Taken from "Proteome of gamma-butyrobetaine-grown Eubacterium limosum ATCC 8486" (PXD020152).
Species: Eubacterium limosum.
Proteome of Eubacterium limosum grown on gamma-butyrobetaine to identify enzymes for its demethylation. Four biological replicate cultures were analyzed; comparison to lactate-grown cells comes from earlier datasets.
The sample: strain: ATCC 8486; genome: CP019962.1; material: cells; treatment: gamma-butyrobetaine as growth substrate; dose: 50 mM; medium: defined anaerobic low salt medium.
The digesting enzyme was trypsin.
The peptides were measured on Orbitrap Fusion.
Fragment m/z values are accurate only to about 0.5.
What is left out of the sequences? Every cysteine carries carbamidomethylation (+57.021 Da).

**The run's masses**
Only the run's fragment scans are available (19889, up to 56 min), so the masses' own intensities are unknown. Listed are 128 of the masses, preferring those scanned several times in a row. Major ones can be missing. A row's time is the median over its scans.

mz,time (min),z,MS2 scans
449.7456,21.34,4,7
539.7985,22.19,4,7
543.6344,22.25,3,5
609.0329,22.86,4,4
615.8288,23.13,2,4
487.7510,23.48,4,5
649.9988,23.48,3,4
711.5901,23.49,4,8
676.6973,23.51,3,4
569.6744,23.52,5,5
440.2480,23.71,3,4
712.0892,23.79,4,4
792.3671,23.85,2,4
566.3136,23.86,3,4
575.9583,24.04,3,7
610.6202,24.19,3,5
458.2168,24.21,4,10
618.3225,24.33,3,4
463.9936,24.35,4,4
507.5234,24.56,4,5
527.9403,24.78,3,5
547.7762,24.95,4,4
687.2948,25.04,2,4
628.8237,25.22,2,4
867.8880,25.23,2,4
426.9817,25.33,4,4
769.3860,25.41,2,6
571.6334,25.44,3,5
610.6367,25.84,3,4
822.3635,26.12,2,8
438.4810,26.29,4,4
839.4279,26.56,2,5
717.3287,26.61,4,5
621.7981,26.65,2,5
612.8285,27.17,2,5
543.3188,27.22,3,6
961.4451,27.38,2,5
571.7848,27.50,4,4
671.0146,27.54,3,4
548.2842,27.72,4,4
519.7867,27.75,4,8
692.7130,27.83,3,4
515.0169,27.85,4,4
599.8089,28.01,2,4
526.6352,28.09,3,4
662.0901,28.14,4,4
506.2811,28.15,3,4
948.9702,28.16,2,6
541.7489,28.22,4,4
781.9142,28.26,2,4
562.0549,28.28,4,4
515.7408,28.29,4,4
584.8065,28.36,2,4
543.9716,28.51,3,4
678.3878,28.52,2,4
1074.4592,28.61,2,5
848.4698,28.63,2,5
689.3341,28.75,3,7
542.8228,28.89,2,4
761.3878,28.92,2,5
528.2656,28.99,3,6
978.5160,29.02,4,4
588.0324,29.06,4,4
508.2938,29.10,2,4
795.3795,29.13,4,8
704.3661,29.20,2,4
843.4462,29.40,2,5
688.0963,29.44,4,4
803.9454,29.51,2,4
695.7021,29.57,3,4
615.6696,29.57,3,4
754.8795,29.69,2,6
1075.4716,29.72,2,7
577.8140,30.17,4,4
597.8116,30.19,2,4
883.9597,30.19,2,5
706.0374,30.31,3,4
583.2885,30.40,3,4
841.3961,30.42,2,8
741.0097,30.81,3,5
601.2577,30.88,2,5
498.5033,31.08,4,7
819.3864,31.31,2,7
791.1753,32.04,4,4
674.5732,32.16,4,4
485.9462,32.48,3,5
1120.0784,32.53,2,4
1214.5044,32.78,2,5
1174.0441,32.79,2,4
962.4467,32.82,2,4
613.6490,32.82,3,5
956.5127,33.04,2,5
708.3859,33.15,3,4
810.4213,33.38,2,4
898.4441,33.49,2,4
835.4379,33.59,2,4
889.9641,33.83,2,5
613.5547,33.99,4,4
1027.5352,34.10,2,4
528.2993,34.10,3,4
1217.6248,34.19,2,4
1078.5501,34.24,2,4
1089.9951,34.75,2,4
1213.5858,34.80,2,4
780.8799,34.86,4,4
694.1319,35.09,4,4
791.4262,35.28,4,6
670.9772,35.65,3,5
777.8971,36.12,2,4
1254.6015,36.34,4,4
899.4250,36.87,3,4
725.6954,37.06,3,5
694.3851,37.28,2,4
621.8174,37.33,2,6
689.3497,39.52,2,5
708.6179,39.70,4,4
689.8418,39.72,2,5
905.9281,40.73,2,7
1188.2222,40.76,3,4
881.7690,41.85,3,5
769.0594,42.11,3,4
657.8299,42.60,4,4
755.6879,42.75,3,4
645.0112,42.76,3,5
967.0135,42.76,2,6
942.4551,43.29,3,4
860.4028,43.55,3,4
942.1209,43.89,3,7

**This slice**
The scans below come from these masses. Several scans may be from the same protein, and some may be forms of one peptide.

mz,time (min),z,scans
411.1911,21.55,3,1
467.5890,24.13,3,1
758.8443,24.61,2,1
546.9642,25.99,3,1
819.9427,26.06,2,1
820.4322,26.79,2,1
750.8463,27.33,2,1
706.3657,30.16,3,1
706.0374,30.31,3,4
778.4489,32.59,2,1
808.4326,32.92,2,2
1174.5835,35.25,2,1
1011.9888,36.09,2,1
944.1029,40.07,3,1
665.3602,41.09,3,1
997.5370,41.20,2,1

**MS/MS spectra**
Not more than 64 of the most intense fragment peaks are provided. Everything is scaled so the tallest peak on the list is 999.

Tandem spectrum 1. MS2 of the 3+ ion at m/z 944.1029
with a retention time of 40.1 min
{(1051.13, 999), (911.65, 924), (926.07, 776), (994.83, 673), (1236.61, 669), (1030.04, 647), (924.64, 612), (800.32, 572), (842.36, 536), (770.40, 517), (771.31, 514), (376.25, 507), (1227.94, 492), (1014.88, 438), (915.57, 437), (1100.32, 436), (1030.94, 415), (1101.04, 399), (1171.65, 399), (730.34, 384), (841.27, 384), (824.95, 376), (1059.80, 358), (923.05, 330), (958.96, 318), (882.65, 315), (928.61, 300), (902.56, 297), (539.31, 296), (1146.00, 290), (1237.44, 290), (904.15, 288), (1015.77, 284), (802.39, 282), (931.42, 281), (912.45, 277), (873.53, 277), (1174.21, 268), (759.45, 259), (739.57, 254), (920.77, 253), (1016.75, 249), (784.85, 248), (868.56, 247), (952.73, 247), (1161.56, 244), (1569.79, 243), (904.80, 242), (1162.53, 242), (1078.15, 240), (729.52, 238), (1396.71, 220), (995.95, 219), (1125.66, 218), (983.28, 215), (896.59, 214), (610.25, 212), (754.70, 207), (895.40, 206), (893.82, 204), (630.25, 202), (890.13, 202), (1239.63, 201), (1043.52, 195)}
Leading candidate: unidentified

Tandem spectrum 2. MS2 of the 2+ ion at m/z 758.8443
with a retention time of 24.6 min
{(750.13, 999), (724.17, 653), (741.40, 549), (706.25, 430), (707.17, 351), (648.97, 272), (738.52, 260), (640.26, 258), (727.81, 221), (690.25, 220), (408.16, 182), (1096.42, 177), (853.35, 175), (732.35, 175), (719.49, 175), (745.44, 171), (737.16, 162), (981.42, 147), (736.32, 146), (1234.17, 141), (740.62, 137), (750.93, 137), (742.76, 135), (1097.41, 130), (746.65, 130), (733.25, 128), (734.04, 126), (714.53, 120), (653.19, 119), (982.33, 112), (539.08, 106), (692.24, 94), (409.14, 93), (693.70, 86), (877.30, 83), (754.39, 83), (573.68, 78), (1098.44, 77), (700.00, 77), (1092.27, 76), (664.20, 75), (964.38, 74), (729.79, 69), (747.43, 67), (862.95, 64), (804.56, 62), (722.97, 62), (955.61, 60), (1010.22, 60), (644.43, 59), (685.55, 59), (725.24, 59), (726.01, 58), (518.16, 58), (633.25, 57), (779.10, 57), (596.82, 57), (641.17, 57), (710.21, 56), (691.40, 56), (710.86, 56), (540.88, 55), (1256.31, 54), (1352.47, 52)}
Leading candidate: GYTVDQVNTMM(ox)NK, highly likely, 85% or GYTVDQVNTM(ox)MNK, less likely, 15%
These differ only in where the modification sits.
Labelled peaks for the leading candidate: 750.13 precursor-H2O^2+ | 648.97 y11^2+ | 640.26 y5 | 408.16 y3 | 1096.42 y9 | 853.35 y7 | 981.42 y8 | 736.32 y6-H2O | 1097.41 y9 iso1 | 982.33 y8 iso1 | 539.08 y4 | 877.30 b8 | 754.39 y6 | 664.20 b6 | 964.38 y8-NH3 | 518.16 b5-H2O | 641.17 y5 iso1 | 1352.47 b12-H2O

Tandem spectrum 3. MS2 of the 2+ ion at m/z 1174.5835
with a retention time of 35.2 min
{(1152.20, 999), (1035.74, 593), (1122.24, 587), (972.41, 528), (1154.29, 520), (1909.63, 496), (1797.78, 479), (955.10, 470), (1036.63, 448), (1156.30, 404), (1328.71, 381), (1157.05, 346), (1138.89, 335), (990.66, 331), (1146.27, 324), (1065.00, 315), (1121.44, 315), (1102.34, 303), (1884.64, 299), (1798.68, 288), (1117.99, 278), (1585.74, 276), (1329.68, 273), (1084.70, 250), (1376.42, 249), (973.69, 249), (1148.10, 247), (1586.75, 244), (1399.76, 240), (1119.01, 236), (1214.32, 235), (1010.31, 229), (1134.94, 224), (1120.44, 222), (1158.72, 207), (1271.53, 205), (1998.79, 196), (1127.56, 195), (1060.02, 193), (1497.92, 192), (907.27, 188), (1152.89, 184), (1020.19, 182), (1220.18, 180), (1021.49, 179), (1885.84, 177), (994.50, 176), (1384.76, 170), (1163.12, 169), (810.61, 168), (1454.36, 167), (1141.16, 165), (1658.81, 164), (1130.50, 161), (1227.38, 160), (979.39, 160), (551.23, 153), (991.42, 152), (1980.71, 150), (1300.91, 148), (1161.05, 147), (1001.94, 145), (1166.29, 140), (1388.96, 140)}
Leading candidate: NHVLSPDGEAPGEEIILMVDGR, highly likely, 90%
Labelled peaks: 1797.78 y17 | 1328.71 y12 | 1884.64 y18 or b18-H2O | 1798.68 y17 iso1 | 1585.74 y15 | 1329.68 y12 iso1 | 1586.75 y15 iso1 | 1399.76 y13 | 1020.19 b10 | 1658.81 b16 | 551.23 b5

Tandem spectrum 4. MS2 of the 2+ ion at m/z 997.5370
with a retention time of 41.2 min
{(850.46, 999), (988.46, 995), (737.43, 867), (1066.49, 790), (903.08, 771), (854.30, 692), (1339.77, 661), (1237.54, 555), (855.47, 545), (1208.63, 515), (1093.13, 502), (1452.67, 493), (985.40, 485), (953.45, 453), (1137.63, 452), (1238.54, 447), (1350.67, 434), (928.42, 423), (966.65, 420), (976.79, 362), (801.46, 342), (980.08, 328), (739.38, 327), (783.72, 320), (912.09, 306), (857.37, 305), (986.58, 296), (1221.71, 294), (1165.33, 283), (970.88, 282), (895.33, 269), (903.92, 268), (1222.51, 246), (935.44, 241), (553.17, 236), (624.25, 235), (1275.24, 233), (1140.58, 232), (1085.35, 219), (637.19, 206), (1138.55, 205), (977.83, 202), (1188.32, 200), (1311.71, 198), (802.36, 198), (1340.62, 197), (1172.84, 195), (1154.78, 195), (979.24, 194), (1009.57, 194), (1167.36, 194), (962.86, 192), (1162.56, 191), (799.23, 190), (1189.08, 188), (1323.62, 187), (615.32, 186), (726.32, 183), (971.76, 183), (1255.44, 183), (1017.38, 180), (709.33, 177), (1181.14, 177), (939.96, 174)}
Leading candidate: EALDIIMAALVDADHGVIK, almost certain, 99%
Labelled peaks: 988.46 precursor-H2O^2+ | 1066.49 y10 | 854.30 y8 | 1339.77 y13 | 1208.63 y12 | 1452.67 y14 | 953.45 y9 | 1137.63 y11 | 928.42 b9 | 739.38 y7 | 783.72 y15^2+ | 857.37 b8 | 935.44 y9-H2O | 553.17 y5 | 1140.58 b11 | 1138.55 y11 iso1 | 1340.62 y13 iso1

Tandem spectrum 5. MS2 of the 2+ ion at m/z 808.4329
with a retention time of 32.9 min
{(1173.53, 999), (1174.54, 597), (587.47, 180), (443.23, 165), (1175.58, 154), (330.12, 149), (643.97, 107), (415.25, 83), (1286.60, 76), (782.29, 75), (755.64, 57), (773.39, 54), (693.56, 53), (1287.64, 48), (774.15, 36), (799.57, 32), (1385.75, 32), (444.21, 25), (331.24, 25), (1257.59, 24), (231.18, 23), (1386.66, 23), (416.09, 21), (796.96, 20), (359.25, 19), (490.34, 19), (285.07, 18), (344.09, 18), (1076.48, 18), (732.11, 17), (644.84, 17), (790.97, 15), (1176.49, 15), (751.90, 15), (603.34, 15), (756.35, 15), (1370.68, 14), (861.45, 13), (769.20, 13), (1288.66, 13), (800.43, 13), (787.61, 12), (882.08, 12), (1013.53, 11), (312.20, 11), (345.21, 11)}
Leading candidate: VMVIPTNEELMIAR, almost certain, 99%
Labelled peaks: 1173.53 y10 | 1174.54 y10 iso1 | 587.47 y10^2+ | 443.23 b4 | 330.12 b3 | 643.97 y11^2+ | 415.25 a4 | 1286.60 y11 | 693.56 y12^2+ | 1287.64 y11 iso1 | 799.57 precursor-H2O^2+ | 1385.75 y12 | 444.21 b4 iso1 | 1257.59 b11 | 231.18 b2 | 1386.66 y12 iso1 | 359.25 y3 | 603.34 y5 | 1370.68 b12

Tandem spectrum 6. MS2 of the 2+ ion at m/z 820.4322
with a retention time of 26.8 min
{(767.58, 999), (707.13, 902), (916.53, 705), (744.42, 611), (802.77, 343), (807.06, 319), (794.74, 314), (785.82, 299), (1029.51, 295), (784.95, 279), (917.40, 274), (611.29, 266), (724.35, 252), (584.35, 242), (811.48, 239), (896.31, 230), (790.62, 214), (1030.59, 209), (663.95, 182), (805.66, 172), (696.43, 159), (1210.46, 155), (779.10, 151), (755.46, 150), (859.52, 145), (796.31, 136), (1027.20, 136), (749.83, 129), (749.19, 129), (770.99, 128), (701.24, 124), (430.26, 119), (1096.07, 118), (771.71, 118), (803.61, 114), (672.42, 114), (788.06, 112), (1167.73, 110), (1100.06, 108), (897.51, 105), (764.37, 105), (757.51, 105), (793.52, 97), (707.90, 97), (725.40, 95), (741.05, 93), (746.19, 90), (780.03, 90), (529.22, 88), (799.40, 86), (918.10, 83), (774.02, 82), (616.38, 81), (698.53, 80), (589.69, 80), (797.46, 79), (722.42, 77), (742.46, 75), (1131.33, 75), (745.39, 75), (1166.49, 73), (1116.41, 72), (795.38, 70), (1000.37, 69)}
Leading candidate: LISCHLGN(deam)GASVAAIR, almost certain, 99%
Labelled peaks: 707.13 y14^2+ | 916.53 y10 | 744.42 y8 | 1029.51 y11 | 917.40 y10 iso1 | 611.29 b5 | 724.35 b6 | 811.48 precursor-H2O^2+ | 896.31 b8 | 1030.59 y11 iso1 | 663.95 y13^2+ | 696.43 a6 | 1210.46 b12 | 859.52 y9 | 430.26 y4 | 725.40 b6 iso1 | 529.22 y5 | 616.38 y6 | 745.39 y8 iso1 | 1166.49 y12

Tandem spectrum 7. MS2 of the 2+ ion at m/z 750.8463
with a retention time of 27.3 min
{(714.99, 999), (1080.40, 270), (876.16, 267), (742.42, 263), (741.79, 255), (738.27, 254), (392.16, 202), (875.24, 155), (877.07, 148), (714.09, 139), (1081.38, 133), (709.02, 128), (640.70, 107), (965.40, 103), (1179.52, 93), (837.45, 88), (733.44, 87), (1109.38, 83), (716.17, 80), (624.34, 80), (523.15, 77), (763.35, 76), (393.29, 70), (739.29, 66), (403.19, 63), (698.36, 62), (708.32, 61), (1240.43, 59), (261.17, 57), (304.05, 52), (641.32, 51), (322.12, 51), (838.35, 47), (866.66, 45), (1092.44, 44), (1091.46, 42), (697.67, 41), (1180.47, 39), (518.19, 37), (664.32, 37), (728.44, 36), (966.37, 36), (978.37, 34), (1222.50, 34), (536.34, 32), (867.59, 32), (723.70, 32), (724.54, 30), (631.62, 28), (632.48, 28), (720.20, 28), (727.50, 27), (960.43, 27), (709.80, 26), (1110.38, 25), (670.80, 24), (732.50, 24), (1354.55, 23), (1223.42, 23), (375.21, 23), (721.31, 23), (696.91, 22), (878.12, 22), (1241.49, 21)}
Compared with scan 2, this peptide measures about 16.00 Da lighter. Shared peaks include scan 2's b6. Moved by the same mass: that scan's y3 to 392.16, y4 to 523.15, y5 to 624.34, y6 to 738.27, y7 to 837.45.
Leading candidate: GYTVDQVNTMMNK, almost certain, 99%
Labelled peaks: 1080.40 y9 | 741.79 precursor-H2O^2+ | 738.27 y6 | 392.16 y3 | 1081.38 y9 iso1 | 640.70 y11^2+ | 965.40 y8 | 1179.52 y10 | 837.45 y7 | 1109.38 b10 | 624.34 y5 | 523.15 y4 | 763.35 b7 | 739.29 y6 iso1 | 403.19 b4-H2O | 1240.43 b11 | 261.17 y2 | 304.05 b3-H2O | 322.12 b3 | 838.35 y7 iso1 | 1092.44 b10-NH3 | 1091.46 b10-H2O | 1180.47 y10 iso1 | 518.19 b5-H2O | 664.32 b6 | 966.37 y8 iso1 | 978.37 b9 | 1222.50 b11-H2O | 720.20 y6-H2O | 960.43 b9-H2O | 1110.38 b10 iso1 | 1354.55 b12 | 375.21 y3-NH3 | 1241.49 b11 iso1

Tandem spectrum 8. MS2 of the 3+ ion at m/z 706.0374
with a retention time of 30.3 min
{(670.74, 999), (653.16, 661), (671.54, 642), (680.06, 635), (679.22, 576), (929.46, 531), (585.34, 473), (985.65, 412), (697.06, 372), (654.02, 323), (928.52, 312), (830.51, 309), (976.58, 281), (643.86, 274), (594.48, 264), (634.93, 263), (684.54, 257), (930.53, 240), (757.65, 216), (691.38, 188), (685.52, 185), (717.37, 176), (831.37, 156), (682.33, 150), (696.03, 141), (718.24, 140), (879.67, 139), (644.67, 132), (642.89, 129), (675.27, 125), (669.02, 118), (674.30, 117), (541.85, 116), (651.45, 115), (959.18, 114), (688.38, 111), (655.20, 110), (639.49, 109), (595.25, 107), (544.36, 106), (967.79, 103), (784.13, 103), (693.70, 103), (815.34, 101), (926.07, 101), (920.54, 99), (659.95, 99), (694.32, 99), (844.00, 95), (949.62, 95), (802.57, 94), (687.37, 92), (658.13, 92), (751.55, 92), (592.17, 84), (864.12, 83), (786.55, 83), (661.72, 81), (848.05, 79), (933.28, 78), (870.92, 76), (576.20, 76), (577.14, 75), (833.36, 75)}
Leading candidate: TVHGAETFASSVVINDEVIK, almost certain, 99%
Labelled peaks: 929.46 y8 | 985.65 b19^2+ | 830.51 y7 | 643.86 b13^2+ | 594.48 b12^2+ | 930.53 y8 iso1 | 757.65 b15^2+ | 717.37 y6 | 831.37 y7 iso1 | 879.67 b17^2+

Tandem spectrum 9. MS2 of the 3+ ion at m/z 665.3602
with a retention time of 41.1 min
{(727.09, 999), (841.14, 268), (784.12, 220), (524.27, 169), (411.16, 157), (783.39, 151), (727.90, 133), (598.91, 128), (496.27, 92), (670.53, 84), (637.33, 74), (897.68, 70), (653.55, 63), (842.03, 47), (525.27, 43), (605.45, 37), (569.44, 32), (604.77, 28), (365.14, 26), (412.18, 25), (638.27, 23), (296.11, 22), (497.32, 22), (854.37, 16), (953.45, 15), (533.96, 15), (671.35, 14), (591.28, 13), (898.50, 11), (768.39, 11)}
Leading candidate: EALDIIMAALVDADHGVIK, almost certain, 99%
Labelled peaks: 727.09 y14^2+ | 841.14 y16^2+ | 524.27 b5-H2O | 411.16 b4-H2O | 783.39 y15^2+ | 598.91 y17^3+ | 670.53 y13^2+ | 637.33 b6-H2O | 897.68 y17^2+ | 525.27 b5-H2O iso1 | 569.44 y11^2+ | 604.77 y12^2+ | 412.18 b4-H2O iso1 | 638.27 b6-H2O iso1 | 296.11 b3-H2O | 953.45 y9

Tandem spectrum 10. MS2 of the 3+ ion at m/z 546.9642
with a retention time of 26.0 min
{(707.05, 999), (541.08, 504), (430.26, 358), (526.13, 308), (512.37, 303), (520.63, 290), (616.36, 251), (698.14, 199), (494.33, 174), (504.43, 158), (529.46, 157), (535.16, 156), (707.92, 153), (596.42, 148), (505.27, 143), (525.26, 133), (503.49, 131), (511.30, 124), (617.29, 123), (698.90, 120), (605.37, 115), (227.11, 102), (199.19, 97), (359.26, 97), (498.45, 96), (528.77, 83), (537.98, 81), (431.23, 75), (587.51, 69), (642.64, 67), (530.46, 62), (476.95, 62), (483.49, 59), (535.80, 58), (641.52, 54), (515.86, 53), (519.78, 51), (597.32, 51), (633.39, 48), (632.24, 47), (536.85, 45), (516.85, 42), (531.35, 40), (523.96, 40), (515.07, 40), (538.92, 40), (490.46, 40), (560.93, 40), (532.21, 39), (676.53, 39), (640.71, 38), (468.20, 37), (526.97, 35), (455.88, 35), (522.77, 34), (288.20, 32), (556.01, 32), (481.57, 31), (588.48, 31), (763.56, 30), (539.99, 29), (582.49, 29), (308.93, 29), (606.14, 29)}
Relative to scan 6, the neutral mass is about 0.98 Da lighter. Recurring here: that scan's y4, y5, y6 and y14^2+.
Leading candidate: LISCHLGNGASVAAIR, almost certain, 99%
Labelled peaks: 707.05 y14^2+ | 541.08 precursor-H2O^3+ | 430.26 y4 | 512.37 b10^2+ | 616.36 y6 | 529.46 y5 | 596.42 b12-H2O^2+ | 511.30 y5-H2O | 617.29 y6 iso1 | 605.37 b12^2+ | 227.11 b2 | 199.19 a2 | 359.26 y3 | 431.23 y4 iso1 | 530.46 y5 iso1 | 288.20 y2

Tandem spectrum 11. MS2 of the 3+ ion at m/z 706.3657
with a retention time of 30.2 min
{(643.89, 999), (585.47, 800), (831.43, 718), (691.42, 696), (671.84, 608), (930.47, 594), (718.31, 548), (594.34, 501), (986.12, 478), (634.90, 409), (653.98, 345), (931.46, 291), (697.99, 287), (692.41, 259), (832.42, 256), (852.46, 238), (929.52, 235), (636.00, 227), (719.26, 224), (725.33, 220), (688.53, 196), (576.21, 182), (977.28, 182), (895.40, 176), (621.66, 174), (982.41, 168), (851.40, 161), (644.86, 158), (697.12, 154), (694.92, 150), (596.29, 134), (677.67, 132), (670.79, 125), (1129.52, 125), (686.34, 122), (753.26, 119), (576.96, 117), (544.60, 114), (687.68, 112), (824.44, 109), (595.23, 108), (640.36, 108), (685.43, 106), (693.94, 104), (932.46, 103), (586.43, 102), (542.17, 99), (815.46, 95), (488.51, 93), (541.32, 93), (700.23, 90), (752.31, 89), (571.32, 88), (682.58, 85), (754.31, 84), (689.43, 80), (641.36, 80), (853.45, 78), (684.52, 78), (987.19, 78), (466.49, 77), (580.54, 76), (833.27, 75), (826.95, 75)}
Compared with scan 8, the neutral mass is about 0.98 Da heavier. Recurring here: that scan's b12^2+, b13^2+ and b19^2+.
Leading candidate: TVHGAETFASSVVIN(deam)DEVIK, highly likely, 85%
Labelled peaks: 643.89 b13^2+ | 585.47 b12-H2O^2+ | 831.43 y7 | 691.42 b14-H2O^2+ | 930.47 y8 | 718.31 y6 | 594.34 b12^2+ | 986.12 b19^2+ | 634.90 b13-H2O^2+ | 931.46 y8 iso1 | 832.42 y7 iso1 | 929.52 b18^2+ | 719.26 y6 iso1 | 815.46 b16^2+ or a8

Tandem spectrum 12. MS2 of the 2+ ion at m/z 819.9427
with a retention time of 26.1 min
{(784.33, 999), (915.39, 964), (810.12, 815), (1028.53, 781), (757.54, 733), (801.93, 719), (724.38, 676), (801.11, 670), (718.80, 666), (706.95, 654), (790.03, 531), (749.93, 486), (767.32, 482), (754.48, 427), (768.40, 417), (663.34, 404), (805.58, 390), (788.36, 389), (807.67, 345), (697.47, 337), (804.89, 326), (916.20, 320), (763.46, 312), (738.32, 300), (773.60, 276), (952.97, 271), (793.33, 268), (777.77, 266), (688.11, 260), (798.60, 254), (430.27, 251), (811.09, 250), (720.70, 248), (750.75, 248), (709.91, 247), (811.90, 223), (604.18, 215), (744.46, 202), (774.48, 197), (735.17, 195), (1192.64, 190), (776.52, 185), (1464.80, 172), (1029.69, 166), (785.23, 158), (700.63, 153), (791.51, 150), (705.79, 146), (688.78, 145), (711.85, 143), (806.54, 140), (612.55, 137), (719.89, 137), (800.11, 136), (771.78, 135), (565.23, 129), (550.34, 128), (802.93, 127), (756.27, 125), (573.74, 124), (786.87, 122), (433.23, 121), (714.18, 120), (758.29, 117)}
Relative to scan 6, this peptide measures about 0.98 Da lighter. Shared peaks include scan 6's b6, y4, y8 and y14^2+.
Leading candidate: LISCHLGNGASVAAIR, almost certain, 99%
Labelled peaks: 915.39 y10 | 1028.53 y11 | 724.38 b6 | 706.95 y14^2+ | 663.34 y13^2+ | 916.20 y10 iso1 | 763.46 y15^2+ or b7-H2O | 430.27 y4 | 744.46 y8 | 1192.64 b12-NH3 | 1464.80 b15 | 1029.69 y11 iso1

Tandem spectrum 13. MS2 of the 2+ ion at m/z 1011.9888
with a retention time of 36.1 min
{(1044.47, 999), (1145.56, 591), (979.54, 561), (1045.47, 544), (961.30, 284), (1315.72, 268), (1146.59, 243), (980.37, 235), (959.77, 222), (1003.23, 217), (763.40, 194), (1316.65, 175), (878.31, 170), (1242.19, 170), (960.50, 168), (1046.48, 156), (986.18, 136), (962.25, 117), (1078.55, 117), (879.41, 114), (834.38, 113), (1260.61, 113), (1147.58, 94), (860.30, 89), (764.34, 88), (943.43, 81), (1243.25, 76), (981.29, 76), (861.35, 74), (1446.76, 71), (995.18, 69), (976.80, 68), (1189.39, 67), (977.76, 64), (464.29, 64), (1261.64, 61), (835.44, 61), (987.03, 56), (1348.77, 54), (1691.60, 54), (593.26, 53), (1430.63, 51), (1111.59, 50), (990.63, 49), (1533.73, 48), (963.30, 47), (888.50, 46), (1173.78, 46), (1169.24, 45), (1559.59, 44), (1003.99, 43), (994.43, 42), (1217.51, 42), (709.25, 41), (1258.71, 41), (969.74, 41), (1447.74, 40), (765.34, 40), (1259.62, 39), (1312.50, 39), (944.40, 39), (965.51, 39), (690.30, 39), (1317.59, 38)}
Leading candidate: CIDTSMGLTPLAGLEMGTR, almost certain, 99%
Labelled peaks: 1044.47 y10 | 1145.56 y11 | 979.54 b9 | 1045.47 y10 iso1 | 961.30 b9-H2O | 1315.72 y13 | 1146.59 y11 iso1 | 980.37 b9 iso1 | 1003.23 precursor-H2O^2+ | 763.40 y7 | 1316.65 y13 iso1 | 878.31 b8 | 962.25 b9-H2O iso1 | 879.41 b8 iso1 | 834.38 y8 | 1260.61 b12 | 860.30 b8-H2O | 764.34 y7 iso1 | 1446.76 y14 | 464.29 y4 | 1261.64 b12 iso1 | 835.44 y8 iso1 | 593.26 y5 | 1430.63 b14 | 1533.73 y15 | 1559.59 b15 | 1258.71 y12 | 1447.74 y14 iso1 | 1259.62 y12 iso1 | 690.30 b6-H2O | 1317.59 b13

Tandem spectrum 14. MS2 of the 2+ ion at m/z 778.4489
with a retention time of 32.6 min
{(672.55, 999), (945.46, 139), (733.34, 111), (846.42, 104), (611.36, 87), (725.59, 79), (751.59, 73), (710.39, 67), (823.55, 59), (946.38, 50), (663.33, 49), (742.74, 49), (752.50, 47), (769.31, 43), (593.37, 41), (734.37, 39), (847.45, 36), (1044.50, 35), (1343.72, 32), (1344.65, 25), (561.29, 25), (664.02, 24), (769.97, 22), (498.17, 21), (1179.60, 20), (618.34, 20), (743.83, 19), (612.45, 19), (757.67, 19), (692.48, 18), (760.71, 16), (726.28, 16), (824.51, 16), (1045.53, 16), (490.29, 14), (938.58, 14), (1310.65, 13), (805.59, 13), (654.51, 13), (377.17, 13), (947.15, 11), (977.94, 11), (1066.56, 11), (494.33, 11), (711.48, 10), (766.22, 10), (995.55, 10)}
Leading candidate: ADIVVIGAGVTGSGIAR, less likely, 25%
Labelled peaks: 945.46 y11 | 611.36 b6 | 946.38 y11 iso1 | 769.31 precursor-H2O^2+ | 593.37 b6-H2O | 498.17 b5 | 1179.60 b14-H2O | 612.45 b6 iso1

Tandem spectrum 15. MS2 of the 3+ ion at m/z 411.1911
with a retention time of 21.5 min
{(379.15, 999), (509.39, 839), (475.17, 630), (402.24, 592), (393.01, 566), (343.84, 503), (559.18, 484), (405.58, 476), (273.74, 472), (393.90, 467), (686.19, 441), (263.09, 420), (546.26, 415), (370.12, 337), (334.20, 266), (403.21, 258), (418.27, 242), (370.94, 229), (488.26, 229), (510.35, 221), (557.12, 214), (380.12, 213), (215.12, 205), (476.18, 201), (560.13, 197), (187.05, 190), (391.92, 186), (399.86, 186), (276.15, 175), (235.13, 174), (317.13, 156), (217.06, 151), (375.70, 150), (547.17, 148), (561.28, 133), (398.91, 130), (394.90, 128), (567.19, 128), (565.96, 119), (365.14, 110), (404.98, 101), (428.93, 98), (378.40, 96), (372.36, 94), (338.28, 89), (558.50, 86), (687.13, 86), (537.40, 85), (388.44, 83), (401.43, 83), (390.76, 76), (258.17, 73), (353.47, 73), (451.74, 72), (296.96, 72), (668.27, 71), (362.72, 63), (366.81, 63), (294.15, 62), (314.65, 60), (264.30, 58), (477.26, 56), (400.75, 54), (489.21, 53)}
Leading candidate: DVEAAAEAGNER, almost certain, 99%
Labelled peaks: 379.15 b8^2+ | 509.39 y10^2+ | 475.17 y4 | 343.84 b7^2+ | 559.18 y11^2+ | 273.74 y5^2+ | 686.19 b7 | 546.26 y5 | 370.12 b8-H2O^2+ | 418.27 y3 | 557.12 b6 | 215.12 b2 | 476.18 y4 iso1 | 187.05 a2 | 547.17 y5 iso1 | 338.28 y6^2+ | 687.13 b7 iso1 | 668.27 b7-H2O

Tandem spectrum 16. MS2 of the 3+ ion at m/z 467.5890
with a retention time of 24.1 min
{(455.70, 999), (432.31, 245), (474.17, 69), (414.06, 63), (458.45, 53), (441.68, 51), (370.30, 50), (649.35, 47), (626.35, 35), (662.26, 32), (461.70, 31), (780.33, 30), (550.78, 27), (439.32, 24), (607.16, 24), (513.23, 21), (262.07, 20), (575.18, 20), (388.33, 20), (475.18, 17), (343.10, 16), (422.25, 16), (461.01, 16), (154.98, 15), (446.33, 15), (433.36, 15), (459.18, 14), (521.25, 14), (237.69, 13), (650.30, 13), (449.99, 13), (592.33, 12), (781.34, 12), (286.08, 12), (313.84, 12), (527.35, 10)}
Leading candidate: RGEALVISTPDSR, almost certain, 99%
Labelled peaks: 455.70 b9-H2O^2+ or b9-NH3^2+ | 474.17 y4 | 414.06 b4 | 370.30 b7^2+ | 626.35 b6 | 662.26 y6 | 461.70 precursor-H2O^3+ | 513.23 b10^2+ | 475.18 y4 iso1

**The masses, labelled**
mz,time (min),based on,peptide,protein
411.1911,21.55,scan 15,DVEAAAEAGNER,ackA
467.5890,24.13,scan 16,RGEALVISTPDSR,ackA
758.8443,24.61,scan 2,GYTVDQVNTMM(ox)NK (site uncertain),ackA
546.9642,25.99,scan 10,LISCHLGNGASVAAIR,ackA
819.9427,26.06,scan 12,LISCHLGNGASVAAIR,ackA
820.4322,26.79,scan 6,LISCHLGN(deam)GASVAAIR,ackA
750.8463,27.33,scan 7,GYTVDQVNTMMNK,ackA
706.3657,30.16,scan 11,TVHGAETFASSVVIN(deam)DEVIK,ackA
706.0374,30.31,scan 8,TVHGAETFASSVVINDEVIK,ackA
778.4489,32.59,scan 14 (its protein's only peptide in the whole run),ADIVVIGAGVTGSGIAR (only a guess),"FAD-dependent oxidoreductase (A0ABT5UJ59), if the peptide is right (rests on one peptide)"
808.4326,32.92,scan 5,VMVIPTNEELMIAR,ackA
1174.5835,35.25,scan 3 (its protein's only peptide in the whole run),NHVLSPDGEAPGEEIILMVDGR,MoaD family protein (A0AAC9W448) (rests on one peptide)
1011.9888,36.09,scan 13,CIDTSMGLTPLAGLEMGTR,ackA
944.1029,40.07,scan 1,unassigned,-
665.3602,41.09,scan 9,EALDIIMAALVDADHGVIK,ackA
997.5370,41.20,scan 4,EALDIIMAALVDADHGVIK,ackA

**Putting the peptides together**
- Scans 2, 4, 5, 6, 7, 8, 9, 10, 11, 12, 13, 15 and 16: 8 peptides of Acetate kinase (ackA, A0AAC9QVB0). These scans cover residues 62-80, 92-111, 204-219, 223-241, 257-269, 285-296, 361-373 and 376-389 of its 396 residues.